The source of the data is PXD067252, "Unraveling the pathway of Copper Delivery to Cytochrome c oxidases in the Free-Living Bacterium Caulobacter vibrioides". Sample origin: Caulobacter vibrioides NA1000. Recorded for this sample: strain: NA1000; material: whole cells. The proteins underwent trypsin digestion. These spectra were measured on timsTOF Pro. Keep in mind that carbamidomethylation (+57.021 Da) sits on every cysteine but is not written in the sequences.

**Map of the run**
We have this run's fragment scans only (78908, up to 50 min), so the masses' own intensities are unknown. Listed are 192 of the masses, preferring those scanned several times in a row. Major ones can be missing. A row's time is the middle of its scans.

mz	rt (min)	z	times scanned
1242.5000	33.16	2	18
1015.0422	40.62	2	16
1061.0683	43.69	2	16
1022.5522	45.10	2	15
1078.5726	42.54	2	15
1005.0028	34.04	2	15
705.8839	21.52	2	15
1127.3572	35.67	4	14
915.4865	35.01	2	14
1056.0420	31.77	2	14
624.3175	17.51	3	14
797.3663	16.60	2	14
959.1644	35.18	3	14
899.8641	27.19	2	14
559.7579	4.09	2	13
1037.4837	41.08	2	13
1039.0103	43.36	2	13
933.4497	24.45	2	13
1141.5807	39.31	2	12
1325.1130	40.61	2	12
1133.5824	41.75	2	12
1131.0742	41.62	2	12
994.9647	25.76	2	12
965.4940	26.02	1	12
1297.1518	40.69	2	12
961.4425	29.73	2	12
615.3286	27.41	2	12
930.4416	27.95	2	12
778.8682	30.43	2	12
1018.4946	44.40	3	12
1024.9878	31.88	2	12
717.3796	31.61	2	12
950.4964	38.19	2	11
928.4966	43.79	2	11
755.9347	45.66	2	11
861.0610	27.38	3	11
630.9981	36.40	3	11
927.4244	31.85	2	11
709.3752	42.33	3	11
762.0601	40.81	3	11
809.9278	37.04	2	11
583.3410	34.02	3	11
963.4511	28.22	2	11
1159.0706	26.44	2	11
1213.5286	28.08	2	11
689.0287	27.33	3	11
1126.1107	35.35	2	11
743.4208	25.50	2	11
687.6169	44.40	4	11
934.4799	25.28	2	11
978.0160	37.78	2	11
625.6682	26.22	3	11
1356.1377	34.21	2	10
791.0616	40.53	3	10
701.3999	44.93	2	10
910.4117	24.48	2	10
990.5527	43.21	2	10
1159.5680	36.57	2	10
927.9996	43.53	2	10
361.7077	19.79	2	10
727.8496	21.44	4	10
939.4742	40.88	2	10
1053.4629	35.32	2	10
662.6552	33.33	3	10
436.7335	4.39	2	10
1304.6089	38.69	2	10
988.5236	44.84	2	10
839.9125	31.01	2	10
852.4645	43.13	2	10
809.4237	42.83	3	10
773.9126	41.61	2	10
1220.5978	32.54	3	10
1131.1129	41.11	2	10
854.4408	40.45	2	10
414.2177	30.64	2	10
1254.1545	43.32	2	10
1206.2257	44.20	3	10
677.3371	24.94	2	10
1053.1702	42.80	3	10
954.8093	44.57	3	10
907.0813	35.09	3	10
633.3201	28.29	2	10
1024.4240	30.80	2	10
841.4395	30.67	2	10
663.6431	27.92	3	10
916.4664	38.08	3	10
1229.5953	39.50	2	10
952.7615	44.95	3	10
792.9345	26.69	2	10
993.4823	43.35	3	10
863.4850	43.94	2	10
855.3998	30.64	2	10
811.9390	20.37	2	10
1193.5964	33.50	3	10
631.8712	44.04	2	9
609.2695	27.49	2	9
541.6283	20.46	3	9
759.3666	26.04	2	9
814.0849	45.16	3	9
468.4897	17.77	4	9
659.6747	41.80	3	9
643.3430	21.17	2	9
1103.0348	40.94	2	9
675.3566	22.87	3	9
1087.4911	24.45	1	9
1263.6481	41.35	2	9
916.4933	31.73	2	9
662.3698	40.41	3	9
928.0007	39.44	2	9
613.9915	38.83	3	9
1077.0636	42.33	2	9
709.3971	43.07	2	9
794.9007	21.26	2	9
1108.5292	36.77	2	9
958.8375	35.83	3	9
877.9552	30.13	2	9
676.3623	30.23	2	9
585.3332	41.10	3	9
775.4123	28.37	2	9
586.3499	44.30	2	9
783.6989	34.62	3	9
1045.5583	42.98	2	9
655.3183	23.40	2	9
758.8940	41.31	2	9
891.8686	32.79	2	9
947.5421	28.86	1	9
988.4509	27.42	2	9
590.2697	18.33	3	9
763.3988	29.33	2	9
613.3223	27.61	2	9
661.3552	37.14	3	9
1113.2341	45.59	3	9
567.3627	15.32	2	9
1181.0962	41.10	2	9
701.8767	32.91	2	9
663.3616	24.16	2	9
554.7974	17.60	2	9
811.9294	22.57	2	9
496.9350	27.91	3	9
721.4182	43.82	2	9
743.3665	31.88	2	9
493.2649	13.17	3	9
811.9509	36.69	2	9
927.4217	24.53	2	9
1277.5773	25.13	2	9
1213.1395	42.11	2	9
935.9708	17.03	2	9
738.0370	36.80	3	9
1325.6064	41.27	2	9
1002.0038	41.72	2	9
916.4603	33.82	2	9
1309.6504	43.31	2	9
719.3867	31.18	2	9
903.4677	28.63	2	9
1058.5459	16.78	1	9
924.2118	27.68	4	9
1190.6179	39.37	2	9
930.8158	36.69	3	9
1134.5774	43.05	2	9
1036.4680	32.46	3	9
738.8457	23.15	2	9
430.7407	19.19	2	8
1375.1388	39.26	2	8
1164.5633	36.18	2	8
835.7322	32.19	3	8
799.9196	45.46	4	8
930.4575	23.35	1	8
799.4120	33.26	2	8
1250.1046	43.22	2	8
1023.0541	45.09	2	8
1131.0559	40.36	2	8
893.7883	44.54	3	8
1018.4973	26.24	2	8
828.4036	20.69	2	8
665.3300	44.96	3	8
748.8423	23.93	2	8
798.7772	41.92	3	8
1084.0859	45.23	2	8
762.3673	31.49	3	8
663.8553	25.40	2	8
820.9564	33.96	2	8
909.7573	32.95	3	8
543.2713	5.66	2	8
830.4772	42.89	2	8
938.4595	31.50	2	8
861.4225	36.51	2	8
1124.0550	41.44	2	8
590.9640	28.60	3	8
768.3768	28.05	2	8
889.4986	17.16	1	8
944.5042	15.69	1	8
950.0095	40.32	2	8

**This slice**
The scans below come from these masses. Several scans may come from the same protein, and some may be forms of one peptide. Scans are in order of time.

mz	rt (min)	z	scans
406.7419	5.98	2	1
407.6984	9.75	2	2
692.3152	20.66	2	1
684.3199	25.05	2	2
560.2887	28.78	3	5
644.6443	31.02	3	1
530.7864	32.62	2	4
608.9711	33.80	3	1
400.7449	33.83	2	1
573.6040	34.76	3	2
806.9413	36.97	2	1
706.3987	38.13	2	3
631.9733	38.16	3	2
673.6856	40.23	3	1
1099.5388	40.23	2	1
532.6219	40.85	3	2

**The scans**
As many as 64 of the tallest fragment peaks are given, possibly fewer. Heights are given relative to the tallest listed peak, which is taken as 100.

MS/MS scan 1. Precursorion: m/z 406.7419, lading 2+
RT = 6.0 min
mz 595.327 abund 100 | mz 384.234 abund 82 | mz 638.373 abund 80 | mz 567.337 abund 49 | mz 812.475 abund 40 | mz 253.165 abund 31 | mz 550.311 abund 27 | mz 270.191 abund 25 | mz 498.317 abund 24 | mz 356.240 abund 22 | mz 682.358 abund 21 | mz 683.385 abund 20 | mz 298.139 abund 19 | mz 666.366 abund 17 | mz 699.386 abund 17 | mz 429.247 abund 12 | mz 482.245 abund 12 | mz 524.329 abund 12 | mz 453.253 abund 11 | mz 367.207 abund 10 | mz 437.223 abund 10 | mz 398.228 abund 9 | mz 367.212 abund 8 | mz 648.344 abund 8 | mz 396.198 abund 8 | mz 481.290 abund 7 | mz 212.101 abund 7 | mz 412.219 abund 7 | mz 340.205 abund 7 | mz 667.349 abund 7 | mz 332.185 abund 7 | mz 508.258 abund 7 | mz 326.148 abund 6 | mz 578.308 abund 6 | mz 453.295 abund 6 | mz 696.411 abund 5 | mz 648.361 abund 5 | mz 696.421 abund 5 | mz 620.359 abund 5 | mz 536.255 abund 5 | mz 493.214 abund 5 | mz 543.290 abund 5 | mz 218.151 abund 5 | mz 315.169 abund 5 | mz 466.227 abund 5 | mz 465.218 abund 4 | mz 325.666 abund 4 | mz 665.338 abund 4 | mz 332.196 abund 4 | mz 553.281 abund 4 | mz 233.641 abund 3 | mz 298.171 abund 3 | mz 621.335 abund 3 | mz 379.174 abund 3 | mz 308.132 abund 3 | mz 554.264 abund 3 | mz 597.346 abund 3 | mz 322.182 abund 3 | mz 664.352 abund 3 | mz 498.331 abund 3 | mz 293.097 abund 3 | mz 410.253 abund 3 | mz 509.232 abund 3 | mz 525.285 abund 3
ID: IRNPNAK
How sure: 0.99
Runners-up: none
Source protein: HesB protein family (CCNA_02088, A0A0H3C9R3)
Fragment matches: 212.101 -> internal NP | 218.151 -> y2 | 253.165 -> b2-NH3 | 270.191 -> b2 | 298.171 -> b5++ | 315.169 -> y3-NH3 | 326.148 -> internal NPN | 332.196 -> y3 | 356.240 -> a3 | 367.207 -> b3-NH3 | 384.234 -> b3 | 398.228 -> p-NH3++ | 412.219 -> y4-NH3 | 429.247 -> y4 | 453.295 -> a4 | 481.290 -> b4 | 482.245 -> internal RNPN | 543.290 -> y5 | 567.337 -> a5 | 578.308 -> b5-NH3 | 595.327 -> b5 | 638.373 -> a6 | 648.361 -> b6-H2O | 666.366 -> b6 | 682.358 -> y6-NH3 | 699.386 -> y6 | 812.475 -> p

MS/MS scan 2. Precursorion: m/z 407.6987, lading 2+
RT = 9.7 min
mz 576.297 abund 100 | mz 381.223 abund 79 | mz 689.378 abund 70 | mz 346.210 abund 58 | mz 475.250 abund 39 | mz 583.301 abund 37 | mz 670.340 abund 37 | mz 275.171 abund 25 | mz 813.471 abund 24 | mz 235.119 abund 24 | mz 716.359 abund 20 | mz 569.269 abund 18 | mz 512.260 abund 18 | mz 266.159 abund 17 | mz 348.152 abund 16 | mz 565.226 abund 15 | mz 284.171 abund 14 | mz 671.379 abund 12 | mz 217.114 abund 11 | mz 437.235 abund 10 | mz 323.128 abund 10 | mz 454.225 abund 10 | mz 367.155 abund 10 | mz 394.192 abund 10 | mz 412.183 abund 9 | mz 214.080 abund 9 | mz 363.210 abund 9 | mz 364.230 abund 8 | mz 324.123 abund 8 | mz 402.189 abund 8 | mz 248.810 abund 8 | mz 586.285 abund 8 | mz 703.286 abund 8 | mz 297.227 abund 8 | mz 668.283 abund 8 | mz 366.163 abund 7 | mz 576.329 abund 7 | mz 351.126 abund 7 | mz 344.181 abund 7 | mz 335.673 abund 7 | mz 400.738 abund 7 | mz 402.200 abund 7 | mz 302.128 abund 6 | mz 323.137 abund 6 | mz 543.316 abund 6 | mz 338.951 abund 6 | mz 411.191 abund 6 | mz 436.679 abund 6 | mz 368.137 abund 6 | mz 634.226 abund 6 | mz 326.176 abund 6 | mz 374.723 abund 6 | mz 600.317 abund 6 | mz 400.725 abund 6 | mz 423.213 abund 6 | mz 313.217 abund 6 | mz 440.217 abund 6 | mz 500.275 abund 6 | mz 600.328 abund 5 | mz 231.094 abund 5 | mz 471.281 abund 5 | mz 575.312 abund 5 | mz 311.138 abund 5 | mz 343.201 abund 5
ID: GSSAMPHK
How sure: 0.99
Runners-up: none
Source protein: Adenylosuccinate lyase (CCNA_02572, A0A0H3CCG5)
Fragment matches: 214.080 -> b3-H2O | 266.159 -> y2-H2O | 284.171 -> y2 | 335.673 -> y6++ | 363.210 -> y3-H2O | 381.223 -> y3 | 512.260 -> y4 | 583.301 -> y5 | 668.283 -> b7 | 670.340 -> y6

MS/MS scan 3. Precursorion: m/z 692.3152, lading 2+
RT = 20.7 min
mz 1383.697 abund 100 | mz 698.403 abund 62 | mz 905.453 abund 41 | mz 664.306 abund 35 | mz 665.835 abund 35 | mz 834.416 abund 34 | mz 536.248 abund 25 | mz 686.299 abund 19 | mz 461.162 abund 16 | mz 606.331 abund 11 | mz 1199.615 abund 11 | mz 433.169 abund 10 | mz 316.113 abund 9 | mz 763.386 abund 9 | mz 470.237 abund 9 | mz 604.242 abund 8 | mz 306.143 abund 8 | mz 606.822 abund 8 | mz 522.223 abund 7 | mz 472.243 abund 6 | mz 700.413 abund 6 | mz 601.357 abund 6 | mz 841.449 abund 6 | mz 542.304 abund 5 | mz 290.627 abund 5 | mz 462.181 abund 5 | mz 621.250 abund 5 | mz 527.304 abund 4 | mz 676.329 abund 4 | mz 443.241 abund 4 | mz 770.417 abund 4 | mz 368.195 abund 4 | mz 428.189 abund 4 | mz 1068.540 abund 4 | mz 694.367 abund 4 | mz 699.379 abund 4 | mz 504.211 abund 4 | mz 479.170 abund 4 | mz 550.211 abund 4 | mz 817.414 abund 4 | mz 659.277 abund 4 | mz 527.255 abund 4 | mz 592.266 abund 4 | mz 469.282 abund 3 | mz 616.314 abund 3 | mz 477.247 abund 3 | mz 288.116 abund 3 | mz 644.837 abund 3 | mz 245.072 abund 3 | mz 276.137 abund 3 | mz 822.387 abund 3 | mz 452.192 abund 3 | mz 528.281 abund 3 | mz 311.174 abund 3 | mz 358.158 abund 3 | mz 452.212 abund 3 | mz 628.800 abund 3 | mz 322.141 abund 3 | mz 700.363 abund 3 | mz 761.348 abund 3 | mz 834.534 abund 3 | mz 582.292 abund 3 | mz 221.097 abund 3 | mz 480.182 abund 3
ID: EDAYAAVQGNAM(+15.99)K
How sure: 0.99
Runners-up: none
Source protein: Adenylosuccinate lyase (CCNA_02572, A0A0H3CCG5)
Fragment matches: 245.072 -> b2 | 276.137 -> y2-H2O | 288.116 -> a3 | 306.143 -> internal AYA | 316.113 -> b3 | 461.162 -> b4-H2O | 479.170 -> b4 | 536.248 -> y5 | 550.211 -> b5 | 621.250 -> b6 | 664.306 -> y6 | 699.379 -> y7-CH4SO | 763.386 -> y7 | 770.417 -> y8-CH4SO | 834.416 -> y8 | 841.449 -> y9-CH4SO | 905.453 -> y9

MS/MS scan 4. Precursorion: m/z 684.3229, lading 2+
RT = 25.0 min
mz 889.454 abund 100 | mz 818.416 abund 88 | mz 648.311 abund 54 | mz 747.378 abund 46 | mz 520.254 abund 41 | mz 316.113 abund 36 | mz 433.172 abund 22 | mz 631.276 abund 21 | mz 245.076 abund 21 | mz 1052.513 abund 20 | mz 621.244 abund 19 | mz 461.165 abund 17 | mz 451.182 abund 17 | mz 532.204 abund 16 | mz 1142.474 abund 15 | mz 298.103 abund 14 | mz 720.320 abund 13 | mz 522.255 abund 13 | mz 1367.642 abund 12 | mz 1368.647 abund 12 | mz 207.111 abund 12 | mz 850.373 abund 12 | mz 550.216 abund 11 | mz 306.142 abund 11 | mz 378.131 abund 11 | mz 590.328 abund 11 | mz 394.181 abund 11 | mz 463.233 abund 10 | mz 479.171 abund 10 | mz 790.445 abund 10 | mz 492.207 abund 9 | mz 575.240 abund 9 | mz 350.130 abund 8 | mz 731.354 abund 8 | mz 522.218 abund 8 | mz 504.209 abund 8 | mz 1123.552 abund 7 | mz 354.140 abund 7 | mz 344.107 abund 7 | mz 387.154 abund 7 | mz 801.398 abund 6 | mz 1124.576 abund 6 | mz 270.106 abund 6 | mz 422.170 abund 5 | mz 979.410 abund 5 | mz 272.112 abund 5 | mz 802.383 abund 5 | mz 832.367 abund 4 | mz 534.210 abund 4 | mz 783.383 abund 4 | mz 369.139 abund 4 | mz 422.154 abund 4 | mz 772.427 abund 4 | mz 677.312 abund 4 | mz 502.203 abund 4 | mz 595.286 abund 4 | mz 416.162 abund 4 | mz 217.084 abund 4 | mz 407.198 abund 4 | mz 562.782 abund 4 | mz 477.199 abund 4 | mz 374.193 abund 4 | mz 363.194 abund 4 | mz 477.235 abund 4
Against scan 3, this peptide measures about 15.98 Da lighter. Recurring here: that scan's b2, b3, b4, b5 and b6. Shifted by that mass: that scan's y5 to 520.254, y6 to 648.311, y8 to 818.416, y9 to 889.454.
ID: EDAYAAVQGNAMK
How sure: 0.90
Runners-up: none
Source protein: Adenylosuccinate lyase (CCNA_02572, A0A0H3CCG5)
Fragment matches: 217.084 -> a2 | 245.076 -> b2 | 298.103 -> b3-H2O | 306.142 -> internal AYA | 316.113 -> b3 | 374.193 -> y7++ | 451.182 -> a4 | 461.165 -> b4-H2O | 463.233 -> y4 | 479.171 -> b4 | 520.254 -> y5 | 522.218 -> a5 | 532.204 -> b5-H2O | 550.216 -> b5 | 621.244 -> b6 | 648.311 -> y6 | 720.320 -> b7 | 747.378 -> y7 | 801.398 -> y8-NH3 | 818.416 -> y8 | 889.454 -> y9 | 1052.513 -> y10 | 1123.552 -> y11

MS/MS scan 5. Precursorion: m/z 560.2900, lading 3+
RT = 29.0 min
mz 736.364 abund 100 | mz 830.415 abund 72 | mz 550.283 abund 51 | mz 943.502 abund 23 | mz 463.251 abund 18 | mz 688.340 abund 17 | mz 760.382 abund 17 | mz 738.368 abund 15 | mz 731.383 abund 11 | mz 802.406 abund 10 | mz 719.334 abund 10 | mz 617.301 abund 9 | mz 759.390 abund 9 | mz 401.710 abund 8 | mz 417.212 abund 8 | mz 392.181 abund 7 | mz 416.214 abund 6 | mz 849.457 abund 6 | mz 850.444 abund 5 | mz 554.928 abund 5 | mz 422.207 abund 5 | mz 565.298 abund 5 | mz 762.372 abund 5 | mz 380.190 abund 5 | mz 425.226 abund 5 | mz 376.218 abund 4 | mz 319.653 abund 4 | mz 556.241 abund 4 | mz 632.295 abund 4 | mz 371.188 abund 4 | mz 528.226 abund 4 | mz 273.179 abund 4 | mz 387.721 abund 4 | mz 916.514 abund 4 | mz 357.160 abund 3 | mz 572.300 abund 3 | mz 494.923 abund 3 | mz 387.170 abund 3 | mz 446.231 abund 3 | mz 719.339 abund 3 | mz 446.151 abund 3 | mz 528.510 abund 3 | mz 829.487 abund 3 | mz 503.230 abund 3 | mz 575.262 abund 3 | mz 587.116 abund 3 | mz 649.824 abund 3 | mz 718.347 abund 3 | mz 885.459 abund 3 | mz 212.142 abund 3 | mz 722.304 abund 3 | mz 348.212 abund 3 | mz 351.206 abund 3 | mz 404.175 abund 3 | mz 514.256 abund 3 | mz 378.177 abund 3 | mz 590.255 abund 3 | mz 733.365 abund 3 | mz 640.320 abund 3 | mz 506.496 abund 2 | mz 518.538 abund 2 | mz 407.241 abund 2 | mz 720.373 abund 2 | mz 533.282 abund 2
ID: YARPEAAAIWSSQTK
How sure: 0.99
Runners-up: none
Source protein: Adenylosuccinate lyase (CCNA_02572, A0A0H3CCG5)
Fragment matches: 371.188 -> b7-H2O++ | 376.218 -> y3 | 380.190 -> b7++ | 404.175 -> internal SSQT | 416.214 -> y7-H2O++ | 425.226 -> y7++ | 446.231 -> y4-NH3 | 463.251 -> y4 | 550.283 -> y5 | 565.298 -> b10++ | 617.301 -> b5 | 688.340 -> b6 | 718.347 -> y6-H2O | 719.334 -> y6-NH3 | 731.383 -> a7 | 736.364 -> y6 | 759.390 -> b7 | 830.415 -> b8 | 849.457 -> y7 | 943.502 -> b9

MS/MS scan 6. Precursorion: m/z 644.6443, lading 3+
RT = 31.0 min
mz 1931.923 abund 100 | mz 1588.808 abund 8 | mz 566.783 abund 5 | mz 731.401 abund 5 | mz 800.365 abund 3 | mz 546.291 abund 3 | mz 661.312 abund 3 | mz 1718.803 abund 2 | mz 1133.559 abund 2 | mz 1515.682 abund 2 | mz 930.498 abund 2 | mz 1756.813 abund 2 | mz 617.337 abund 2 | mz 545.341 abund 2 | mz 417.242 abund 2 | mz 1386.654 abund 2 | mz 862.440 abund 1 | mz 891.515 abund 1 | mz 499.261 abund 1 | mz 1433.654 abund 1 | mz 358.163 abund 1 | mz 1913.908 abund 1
ID: GRDAVWDSDRIDEIER
How sure: 0.90
Runners-up: none
Source protein: Adenylosuccinate lyase (CCNA_02572, A0A0H3CCG5)
Fragment matches: 417.242 -> y3 | 499.261 -> b5 | 546.291 -> y4 | 566.783 -> y9++ | 661.312 -> y5 | 800.365 -> b7 | 930.498 -> y7 | 1386.654 -> b12 | 1433.654 -> y11 | 1515.682 -> b13 | 1718.803 -> y14 | 1931.923 -> p

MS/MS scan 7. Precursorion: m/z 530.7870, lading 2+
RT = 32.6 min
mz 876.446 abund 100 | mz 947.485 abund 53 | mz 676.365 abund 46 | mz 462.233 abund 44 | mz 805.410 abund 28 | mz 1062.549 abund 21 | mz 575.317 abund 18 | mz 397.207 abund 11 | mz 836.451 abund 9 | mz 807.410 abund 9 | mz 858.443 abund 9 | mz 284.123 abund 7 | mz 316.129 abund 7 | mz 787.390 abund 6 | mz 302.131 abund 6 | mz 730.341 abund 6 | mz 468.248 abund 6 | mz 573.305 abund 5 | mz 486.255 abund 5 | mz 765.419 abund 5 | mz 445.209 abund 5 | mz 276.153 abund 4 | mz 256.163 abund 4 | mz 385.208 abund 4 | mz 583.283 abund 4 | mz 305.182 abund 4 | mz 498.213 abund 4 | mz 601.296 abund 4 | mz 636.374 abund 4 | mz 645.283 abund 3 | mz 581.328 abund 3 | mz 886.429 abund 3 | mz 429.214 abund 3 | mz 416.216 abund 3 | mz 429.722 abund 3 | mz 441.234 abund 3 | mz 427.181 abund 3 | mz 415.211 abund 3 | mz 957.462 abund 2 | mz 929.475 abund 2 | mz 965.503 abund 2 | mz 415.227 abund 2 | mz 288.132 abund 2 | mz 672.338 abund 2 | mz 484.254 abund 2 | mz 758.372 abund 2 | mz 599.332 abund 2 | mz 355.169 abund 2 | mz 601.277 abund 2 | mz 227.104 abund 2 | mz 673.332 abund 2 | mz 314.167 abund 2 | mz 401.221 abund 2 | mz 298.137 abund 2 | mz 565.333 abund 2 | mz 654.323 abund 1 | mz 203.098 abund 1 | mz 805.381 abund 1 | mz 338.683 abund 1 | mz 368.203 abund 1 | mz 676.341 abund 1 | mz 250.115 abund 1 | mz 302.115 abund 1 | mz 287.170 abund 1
ID: LAAETIWEK
How sure: 0.99
Runners-up: none
Source protein: Adenylosuccinate lyase (CCNA_02572, A0A0H3CCG5)
Fragment matches: 256.163 -> b3 | 276.153 -> y2 | 288.132 -> internal WE-CO | 316.129 -> internal WE | 338.683 -> y5++ | 385.208 -> b4 | 401.221 -> internal TIW | 429.214 -> internal IWE | 429.722 -> y7-H2O++ | 445.209 -> y3-NH3 | 462.233 -> y3 | 468.248 -> b5-H2O | 486.255 -> b5 | 575.317 -> y4 | 581.328 -> b6-H2O | 599.332 -> b6 | 676.365 -> y5 | 787.390 -> y6-H2O | 805.410 -> y6 | 858.443 -> y7-H2O | 876.446 -> y7 | 929.475 -> y8-H2O | 947.485 -> y8

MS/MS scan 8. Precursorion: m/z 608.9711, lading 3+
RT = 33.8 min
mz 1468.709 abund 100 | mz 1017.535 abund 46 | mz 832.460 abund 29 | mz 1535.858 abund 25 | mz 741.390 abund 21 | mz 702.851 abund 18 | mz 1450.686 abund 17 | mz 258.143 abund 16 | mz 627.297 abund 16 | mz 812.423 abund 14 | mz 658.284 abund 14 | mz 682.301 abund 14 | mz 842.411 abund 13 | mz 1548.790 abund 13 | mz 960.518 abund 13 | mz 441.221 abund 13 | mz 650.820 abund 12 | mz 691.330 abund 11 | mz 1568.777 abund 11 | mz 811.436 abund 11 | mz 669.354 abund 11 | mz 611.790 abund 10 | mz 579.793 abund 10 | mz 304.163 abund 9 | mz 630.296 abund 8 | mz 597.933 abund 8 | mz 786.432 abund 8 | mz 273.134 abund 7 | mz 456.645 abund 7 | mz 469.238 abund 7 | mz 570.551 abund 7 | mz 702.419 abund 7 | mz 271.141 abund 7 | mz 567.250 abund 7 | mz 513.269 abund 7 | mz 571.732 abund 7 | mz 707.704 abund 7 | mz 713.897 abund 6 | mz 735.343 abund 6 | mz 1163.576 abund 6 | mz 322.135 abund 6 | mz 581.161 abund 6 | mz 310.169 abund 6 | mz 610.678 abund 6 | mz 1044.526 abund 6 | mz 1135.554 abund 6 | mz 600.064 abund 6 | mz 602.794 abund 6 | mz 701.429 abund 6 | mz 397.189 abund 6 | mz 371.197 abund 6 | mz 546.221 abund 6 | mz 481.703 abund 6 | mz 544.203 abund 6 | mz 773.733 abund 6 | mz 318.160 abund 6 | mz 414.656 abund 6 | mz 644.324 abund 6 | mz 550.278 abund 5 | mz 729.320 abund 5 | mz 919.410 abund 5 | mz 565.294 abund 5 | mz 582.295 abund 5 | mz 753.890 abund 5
ID: SAVVPAM(+15.99)ENVALWHER
How sure: 0.90
Runners-up: none
Source protein: Adenylosuccinate lyase (CCNA_02572, A0A0H3CCG5)
Fragment matches: 258.143 -> b3 | 304.163 -> y2 | 441.221 -> y3 | 627.297 -> y4 | 650.820 -> y10++ | 811.436 -> y6 | 1135.554 -> y9-H2O | 1450.686 -> y12-H2O | 1468.709 -> y12

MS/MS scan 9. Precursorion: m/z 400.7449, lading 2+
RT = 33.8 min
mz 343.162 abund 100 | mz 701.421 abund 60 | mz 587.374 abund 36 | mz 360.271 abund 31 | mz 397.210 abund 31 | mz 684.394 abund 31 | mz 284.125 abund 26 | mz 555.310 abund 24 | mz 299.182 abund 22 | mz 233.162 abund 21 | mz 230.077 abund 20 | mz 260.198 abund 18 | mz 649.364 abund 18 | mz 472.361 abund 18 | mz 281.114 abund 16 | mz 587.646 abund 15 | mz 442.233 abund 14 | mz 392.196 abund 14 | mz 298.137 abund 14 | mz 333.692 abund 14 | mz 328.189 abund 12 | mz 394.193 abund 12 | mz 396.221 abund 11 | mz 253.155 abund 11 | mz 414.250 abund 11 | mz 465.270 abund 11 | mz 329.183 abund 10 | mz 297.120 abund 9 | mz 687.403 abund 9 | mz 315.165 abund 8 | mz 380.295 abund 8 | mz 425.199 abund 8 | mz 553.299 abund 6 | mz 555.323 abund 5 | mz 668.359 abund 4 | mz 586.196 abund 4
ID: no confident match

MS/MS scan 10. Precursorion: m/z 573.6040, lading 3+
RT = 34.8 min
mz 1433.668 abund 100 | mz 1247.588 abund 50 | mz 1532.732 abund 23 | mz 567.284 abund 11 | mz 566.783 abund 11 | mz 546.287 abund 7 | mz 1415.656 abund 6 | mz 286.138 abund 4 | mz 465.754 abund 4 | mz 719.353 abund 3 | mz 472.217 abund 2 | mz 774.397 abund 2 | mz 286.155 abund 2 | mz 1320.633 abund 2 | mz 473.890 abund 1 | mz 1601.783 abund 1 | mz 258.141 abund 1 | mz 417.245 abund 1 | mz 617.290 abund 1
Compared with scan 6, this peptide measures about 213.12 Da lighter. Shared peaks include scan 6's y3, y4, y9++ and y11. Shifted by that mass: that scan's b5 to 286.138 (b3 here).
ID: DAVWDSDRIDEIER
How sure: 0.99
Runners-up: none
Source protein: Adenylosuccinate lyase (CCNA_02572, A0A0H3CCG5)
Fragment matches: 258.141 -> a3 | 286.138 -> b3 | 286.155 -> y2-H2O | 417.245 -> y3 | 465.754 -> y7++ | 472.217 -> b4 | 546.287 -> y4 | 566.783 -> y9++ | 567.284 -> y9++ iso1 | 774.397 -> y6 | 1247.588 -> y10 | 1415.656 -> b12 | 1433.668 -> y11 | 1532.732 -> y12

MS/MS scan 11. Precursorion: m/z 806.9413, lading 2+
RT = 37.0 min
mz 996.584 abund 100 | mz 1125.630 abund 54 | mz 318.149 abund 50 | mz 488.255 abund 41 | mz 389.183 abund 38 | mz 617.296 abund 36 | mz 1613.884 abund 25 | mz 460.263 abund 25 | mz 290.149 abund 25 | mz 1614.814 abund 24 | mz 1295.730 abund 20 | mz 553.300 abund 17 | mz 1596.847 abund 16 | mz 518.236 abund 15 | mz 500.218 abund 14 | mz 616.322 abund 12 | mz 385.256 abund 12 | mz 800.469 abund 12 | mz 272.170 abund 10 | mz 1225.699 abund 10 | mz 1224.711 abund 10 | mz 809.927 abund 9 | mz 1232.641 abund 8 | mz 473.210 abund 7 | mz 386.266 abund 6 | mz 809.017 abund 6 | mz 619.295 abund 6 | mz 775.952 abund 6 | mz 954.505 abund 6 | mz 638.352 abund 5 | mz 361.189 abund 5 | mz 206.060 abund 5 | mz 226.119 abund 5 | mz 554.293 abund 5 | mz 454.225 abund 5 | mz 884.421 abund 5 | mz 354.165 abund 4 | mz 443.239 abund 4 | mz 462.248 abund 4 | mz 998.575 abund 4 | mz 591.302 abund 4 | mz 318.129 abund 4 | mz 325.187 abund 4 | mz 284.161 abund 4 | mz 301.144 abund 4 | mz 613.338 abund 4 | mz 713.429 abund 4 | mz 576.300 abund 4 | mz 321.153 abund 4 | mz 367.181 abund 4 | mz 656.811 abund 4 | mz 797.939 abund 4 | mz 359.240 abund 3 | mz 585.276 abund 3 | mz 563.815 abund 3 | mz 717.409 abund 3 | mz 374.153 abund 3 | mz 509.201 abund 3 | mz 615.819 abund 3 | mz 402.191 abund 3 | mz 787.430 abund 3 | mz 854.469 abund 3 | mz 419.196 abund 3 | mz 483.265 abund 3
ID: M(+15.99)GLAVEPVSTQVIPR
How sure: 0.99
Runners-up: none
Source protein: Adenylosuccinate lyase (CCNA_02572, A0A0H3CCG5)
Fragment matches: 272.170 -> y2 | 284.161 -> internal PVS | 290.149 -> a3 | 318.149 -> b3 | 325.187 -> b4-CH4SO | 361.189 -> a4 | 385.256 -> y3 | 389.183 -> b4 | 460.263 -> a5 | 488.255 -> b5 | 553.300 -> b6-CH4SO | 617.296 -> b6 | 713.429 -> y6 | 797.939 -> p-H2O++ | 800.469 -> y7 | 996.584 -> y9 | 1125.630 -> y10 | 1224.711 -> y11 | 1295.730 -> y12

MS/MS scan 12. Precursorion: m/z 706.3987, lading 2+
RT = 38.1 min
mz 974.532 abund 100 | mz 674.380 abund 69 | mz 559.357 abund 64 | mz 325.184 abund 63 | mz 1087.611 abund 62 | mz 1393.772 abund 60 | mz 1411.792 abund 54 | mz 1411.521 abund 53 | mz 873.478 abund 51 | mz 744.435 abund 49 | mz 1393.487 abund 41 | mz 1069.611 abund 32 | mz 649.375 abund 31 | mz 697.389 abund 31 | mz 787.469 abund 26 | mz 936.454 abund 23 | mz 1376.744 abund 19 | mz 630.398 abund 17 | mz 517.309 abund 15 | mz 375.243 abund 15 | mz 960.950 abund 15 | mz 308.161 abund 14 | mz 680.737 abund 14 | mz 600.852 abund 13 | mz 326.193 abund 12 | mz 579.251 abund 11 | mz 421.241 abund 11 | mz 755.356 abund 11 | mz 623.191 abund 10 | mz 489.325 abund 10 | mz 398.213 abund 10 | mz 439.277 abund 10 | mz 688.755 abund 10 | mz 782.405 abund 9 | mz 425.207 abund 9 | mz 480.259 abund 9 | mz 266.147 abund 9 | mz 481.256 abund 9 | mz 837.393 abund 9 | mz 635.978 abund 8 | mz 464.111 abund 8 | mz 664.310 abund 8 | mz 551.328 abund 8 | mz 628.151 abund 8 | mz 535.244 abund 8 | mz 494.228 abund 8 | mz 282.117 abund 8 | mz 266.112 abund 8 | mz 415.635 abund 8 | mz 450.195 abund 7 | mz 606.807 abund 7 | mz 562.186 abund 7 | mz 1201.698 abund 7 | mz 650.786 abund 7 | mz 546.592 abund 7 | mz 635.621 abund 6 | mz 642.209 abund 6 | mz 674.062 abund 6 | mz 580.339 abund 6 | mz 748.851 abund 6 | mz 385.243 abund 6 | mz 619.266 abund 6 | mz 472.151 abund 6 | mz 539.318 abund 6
ID: NPILTENLTGLAR
How sure: 0.99
Runners-up: none
Source protein: Adenylosuccinate lyase (CCNA_02572, A0A0H3CCG5)
Fragment matches: 308.161 -> b3-NH3 | 325.184 -> b3 | 385.243 -> internal LTGL | 421.241 -> b4-NH3 | 517.309 -> y5 | 539.318 -> b5 | 600.852 -> y11++ | 630.398 -> y6 | 649.375 -> y12++ | 697.389 -> p-H2O++ | 744.435 -> y7 | 782.405 -> b7 | 873.478 -> y8 | 974.532 -> y9 | 1069.611 -> y10-H2O | 1087.611 -> y10 | 1411.792 -> p
Probable second peptide in the scan: VSGHVVNAGDGQHEHPTQALLDALSIR, 4+, precursor 706.11. Ions: 480.259 -> b5 | 559.357 -> y5 | 674.380 -> y6 | 787.469 -> y7 | 936.454 -> b10

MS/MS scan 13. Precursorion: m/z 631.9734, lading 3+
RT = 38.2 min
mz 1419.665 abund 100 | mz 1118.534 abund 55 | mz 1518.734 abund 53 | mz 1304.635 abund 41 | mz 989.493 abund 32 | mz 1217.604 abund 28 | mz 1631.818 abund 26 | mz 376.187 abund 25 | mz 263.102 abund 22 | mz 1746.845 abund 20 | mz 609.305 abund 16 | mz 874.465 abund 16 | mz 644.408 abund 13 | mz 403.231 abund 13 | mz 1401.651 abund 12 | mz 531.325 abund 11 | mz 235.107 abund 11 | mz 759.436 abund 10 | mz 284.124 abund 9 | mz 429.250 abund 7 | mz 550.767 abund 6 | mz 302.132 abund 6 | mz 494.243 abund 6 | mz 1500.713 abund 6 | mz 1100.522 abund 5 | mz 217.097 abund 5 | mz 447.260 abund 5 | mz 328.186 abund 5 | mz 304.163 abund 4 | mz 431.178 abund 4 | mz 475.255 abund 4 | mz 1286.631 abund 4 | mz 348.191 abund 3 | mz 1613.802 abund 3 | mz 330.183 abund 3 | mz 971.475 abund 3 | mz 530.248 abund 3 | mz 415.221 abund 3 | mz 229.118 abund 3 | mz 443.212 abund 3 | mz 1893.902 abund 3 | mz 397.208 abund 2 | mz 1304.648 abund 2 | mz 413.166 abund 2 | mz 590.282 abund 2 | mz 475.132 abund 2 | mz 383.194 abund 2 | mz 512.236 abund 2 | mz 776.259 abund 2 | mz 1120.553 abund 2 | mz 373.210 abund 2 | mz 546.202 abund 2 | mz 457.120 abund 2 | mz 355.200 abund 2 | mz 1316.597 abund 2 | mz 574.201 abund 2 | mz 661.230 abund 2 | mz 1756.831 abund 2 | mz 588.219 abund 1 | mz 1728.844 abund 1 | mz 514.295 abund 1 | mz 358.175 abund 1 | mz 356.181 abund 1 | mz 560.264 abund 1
ID: FDLVDSVEDDDLKVER
How sure: 0.99
Runners-up: none
Source protein: HesB protein family (CCNA_02088, A0A0H3C9R3)
Fragment matches: 229.118 -> internal DL | 235.107 -> a2 | 263.102 -> b2 | 304.163 -> y2 | 328.186 -> internal DLV | 348.191 -> a3 | 358.175 -> b3-H2O | 376.187 -> b3 | 403.231 -> y3 | 415.221 -> internal LVDS | 431.178 -> internal DSVE | 443.212 -> internal DLVD | 447.260 -> a4 | 475.132 -> internal EDDD | 475.255 -> b4 | 514.295 -> y4-NH3 | 531.325 -> y4 | 550.767 -> y9-H2O++ | 590.282 -> b5 | 609.305 -> y10++ | 644.408 -> y5 | 759.436 -> y6 | 874.465 -> y7 | 971.475 -> y8-H2O | 989.493 -> y8 | 1100.522 -> y9-H2O | 1118.534 -> y9 | 1217.604 -> y10 | 1286.631 -> y11-H2O | 1304.635 -> y11 | 1401.651 -> y12-H2O | 1419.665 -> y12 | 1500.713 -> y13-H2O | 1518.734 -> y13 | 1613.802 -> y14-H2O | 1631.818 -> y14 | 1728.844 -> y15-H2O | 1746.845 -> y15 | 1893.902 -> p

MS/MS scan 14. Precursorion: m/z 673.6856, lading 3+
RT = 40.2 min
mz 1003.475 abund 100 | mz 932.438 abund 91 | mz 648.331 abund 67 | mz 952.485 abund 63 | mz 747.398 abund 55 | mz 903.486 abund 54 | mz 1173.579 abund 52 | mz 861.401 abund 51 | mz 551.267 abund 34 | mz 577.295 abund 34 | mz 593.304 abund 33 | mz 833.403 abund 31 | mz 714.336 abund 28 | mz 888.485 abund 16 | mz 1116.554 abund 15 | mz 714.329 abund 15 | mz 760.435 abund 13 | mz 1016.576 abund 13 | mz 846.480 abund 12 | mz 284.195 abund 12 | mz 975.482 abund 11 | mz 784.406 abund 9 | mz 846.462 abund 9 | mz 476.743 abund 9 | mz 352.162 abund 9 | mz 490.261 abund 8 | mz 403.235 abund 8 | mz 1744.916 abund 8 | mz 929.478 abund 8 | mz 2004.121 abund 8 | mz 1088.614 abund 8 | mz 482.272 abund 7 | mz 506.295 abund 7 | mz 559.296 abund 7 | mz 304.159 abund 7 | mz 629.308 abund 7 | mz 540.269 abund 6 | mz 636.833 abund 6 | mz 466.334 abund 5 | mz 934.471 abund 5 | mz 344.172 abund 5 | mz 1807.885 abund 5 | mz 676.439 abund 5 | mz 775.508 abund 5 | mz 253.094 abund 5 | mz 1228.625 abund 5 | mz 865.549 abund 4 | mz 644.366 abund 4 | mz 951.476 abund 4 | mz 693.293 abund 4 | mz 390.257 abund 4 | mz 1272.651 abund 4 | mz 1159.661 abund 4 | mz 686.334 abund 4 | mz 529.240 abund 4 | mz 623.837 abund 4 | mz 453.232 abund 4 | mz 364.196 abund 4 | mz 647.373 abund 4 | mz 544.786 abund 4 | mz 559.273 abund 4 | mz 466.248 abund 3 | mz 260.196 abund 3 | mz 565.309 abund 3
ID: DRHAAYFAALGVVASSVER
How sure: 0.99
Runners-up: none
Source protein: Adenylosuccinate lyase (CCNA_02572, A0A0H3CCG5)
Fragment matches: 304.159 -> y2 | 403.235 -> y3 | 490.261 -> y4 | 551.267 -> b5 | 577.295 -> y5 | 636.833 -> b12++ | 644.366 -> y13-H2O++ | 648.331 -> y6 | 686.334 -> a6 | 714.329 -> b6 | 747.398 -> y7 | 833.403 -> a7 | 846.462 -> y8 | 861.401 -> b7 | 903.486 -> y9 | 932.438 -> b8 | 975.482 -> a9 | 1003.475 -> b9 | 1016.576 -> y10 | 1116.554 -> b10 | 1173.579 -> b11 | 1272.651 -> b12
Probable second peptide in the scan: DHVLQPPYVVKPNAEGSSVGVFIIK, 4+, precursor 674.12. Ions: 253.094 -> b2 | 260.196 -> y2 | 352.162 -> b3 | 593.304 -> b5 | 676.439 -> y6 | 775.508 -> y7 | 2004.121 -> y19

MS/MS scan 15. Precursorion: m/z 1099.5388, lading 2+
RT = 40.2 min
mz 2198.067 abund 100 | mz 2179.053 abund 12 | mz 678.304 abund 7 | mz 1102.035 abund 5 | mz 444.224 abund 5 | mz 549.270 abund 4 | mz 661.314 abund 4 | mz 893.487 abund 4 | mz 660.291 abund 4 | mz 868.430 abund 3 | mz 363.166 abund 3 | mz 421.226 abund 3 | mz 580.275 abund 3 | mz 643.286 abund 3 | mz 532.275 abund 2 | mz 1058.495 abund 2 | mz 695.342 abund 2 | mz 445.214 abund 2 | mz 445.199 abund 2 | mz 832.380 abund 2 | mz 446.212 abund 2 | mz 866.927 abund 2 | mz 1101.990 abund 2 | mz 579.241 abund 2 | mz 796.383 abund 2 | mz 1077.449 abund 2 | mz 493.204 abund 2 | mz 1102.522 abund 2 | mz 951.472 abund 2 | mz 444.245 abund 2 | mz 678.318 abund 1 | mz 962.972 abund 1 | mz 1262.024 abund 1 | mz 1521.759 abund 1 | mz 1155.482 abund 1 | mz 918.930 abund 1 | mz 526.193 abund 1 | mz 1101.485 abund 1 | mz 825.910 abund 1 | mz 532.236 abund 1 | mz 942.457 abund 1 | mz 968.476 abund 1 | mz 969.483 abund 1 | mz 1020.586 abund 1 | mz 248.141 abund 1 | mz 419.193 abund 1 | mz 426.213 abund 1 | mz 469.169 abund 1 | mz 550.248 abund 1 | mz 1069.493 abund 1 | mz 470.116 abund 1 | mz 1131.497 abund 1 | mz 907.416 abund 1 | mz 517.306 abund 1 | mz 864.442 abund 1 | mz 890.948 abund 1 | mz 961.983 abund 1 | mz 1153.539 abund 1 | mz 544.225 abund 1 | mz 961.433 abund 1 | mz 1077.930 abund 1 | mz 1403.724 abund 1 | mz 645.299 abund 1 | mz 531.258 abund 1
ID: QFSVSEPGGEVLTATYLEDR
How sure: 0.98
Runners-up: none
Source protein: SCP domain protein (CCNA_02202, A0A0H3C8G7)
Fragment matches: 248.141 -> a2 | 363.166 -> b3 | 419.193 -> y3 | 444.224 -> b4-H2O | 445.214 -> b4-NH3 | 531.258 -> b5-H2O | 532.236 -> b5-NH3 | 532.275 -> y4 | 549.270 -> b5 | 660.291 -> b6-H2O | 678.304 -> b6 | 695.342 -> y5 | 796.383 -> y6 | 832.380 -> b8 | 961.983 -> y18++ | 968.476 -> y8 | 969.483 -> y8 iso1 | 2198.067 -> p

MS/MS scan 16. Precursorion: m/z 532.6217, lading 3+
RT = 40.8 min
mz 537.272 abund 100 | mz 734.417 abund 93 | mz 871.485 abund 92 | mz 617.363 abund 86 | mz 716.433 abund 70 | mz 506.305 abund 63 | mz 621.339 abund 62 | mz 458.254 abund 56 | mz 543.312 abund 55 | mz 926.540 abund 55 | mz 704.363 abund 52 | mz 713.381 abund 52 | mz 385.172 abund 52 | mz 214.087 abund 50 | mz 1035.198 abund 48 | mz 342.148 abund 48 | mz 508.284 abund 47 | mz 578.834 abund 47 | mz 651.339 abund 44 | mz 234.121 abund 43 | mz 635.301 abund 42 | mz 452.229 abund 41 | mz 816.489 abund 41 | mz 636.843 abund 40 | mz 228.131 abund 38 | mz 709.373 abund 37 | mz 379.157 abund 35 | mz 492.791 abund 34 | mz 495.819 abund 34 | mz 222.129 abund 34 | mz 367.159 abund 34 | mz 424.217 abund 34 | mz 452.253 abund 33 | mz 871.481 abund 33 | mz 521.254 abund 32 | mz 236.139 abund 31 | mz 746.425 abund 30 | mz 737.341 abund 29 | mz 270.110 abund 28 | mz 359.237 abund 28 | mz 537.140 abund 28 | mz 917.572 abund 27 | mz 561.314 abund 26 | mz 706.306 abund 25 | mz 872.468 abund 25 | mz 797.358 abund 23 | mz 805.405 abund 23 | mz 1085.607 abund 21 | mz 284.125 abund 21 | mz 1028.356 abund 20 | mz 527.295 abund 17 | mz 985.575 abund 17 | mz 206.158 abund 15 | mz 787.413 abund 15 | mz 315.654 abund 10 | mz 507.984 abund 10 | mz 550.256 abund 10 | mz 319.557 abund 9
ID: GIGPDATIHLDFALR
How sure: 0.99
Runners-up: none
Source protein: Adenylosuccinate lyase (CCNA_02572, A0A0H3CCG5)
Fragment matches: 228.131 -> b3 | 270.110 -> internal GPD | 284.125 -> internal PDA | 359.237 -> y3 | 385.172 -> internal PDAT | 492.791 -> y8++ | 506.305 -> y4 | 543.312 -> y9++ | 578.834 -> y10++ | 621.339 -> y5 | 704.363 -> y13-H2O++ | 713.381 -> y13++ | 734.417 -> y6 | 871.481 -> y7 | 1085.607 -> y9

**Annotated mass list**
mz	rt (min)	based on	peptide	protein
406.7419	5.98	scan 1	IRNPNAK	HesB protein family (A0A0H3C9R3)
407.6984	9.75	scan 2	GSSAMPHK	Adenylosuccinate lyase (A0A0H3CCG5)
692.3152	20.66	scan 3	EDAYAAVQGNAM(+15.99)K	Adenylosuccinate lyase (A0A0H3CCG5)
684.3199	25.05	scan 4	EDAYAAVQGNAMK	Adenylosuccinate lyase (A0A0H3CCG5)
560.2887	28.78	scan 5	YARPEAAAIWSSQTK	Adenylosuccinate lyase (A0A0H3CCG5)
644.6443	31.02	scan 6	GRDAVWDSDRIDEIER	Adenylosuccinate lyase (A0A0H3CCG5)
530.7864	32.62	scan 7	LAAETIWEK	Adenylosuccinate lyase (A0A0H3CCG5)
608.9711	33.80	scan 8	SAVVPAM(+15.99)ENVALWHER	Adenylosuccinate lyase (A0A0H3CCG5)
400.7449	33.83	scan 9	unknown	-
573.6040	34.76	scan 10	DAVWDSDRIDEIER	Adenylosuccinate lyase (A0A0H3CCG5)
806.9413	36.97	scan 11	M(+15.99)GLAVEPVSTQVIPR	Adenylosuccinate lyase (A0A0H3CCG5)
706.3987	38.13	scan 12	NPILTENLTGLAR	Adenylosuccinate lyase (A0A0H3CCG5)
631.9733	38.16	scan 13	FDLVDSVEDDDLKVER	HesB protein family (A0A0H3C9R3)
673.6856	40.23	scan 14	DRHAAYFAALGVVASSVER	Adenylosuccinate lyase (A0A0H3CCG5)
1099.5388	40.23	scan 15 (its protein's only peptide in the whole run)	QFSVSEPGGEVLTATYLEDR	SCP domain protein (A0A0H3C8G7) (rests on one peptide)
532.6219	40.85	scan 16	GIGPDATIHLDFALR	Adenylosuccinate lyase (A0A0H3CCG5)

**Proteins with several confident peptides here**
- Scans 1 and 13: 2 peptides of HesB protein family (CCNA_02088, A0A0H3C9R3). These scans cover residues 45-60 and 93-99 of its 110 residues.
- Scans 2, 3, 4, 5, 6, 7, 8, 10, 11, 12, 14 and 16: 11 peptides of Adenylosuccinate lyase (CCNA_02572, A0A0H3CCG5). These scans cover residues 5-19, 43-67, 205-238, 264-271, 273-285, 289-304, 314-328 and 372-384 of its 436 residues.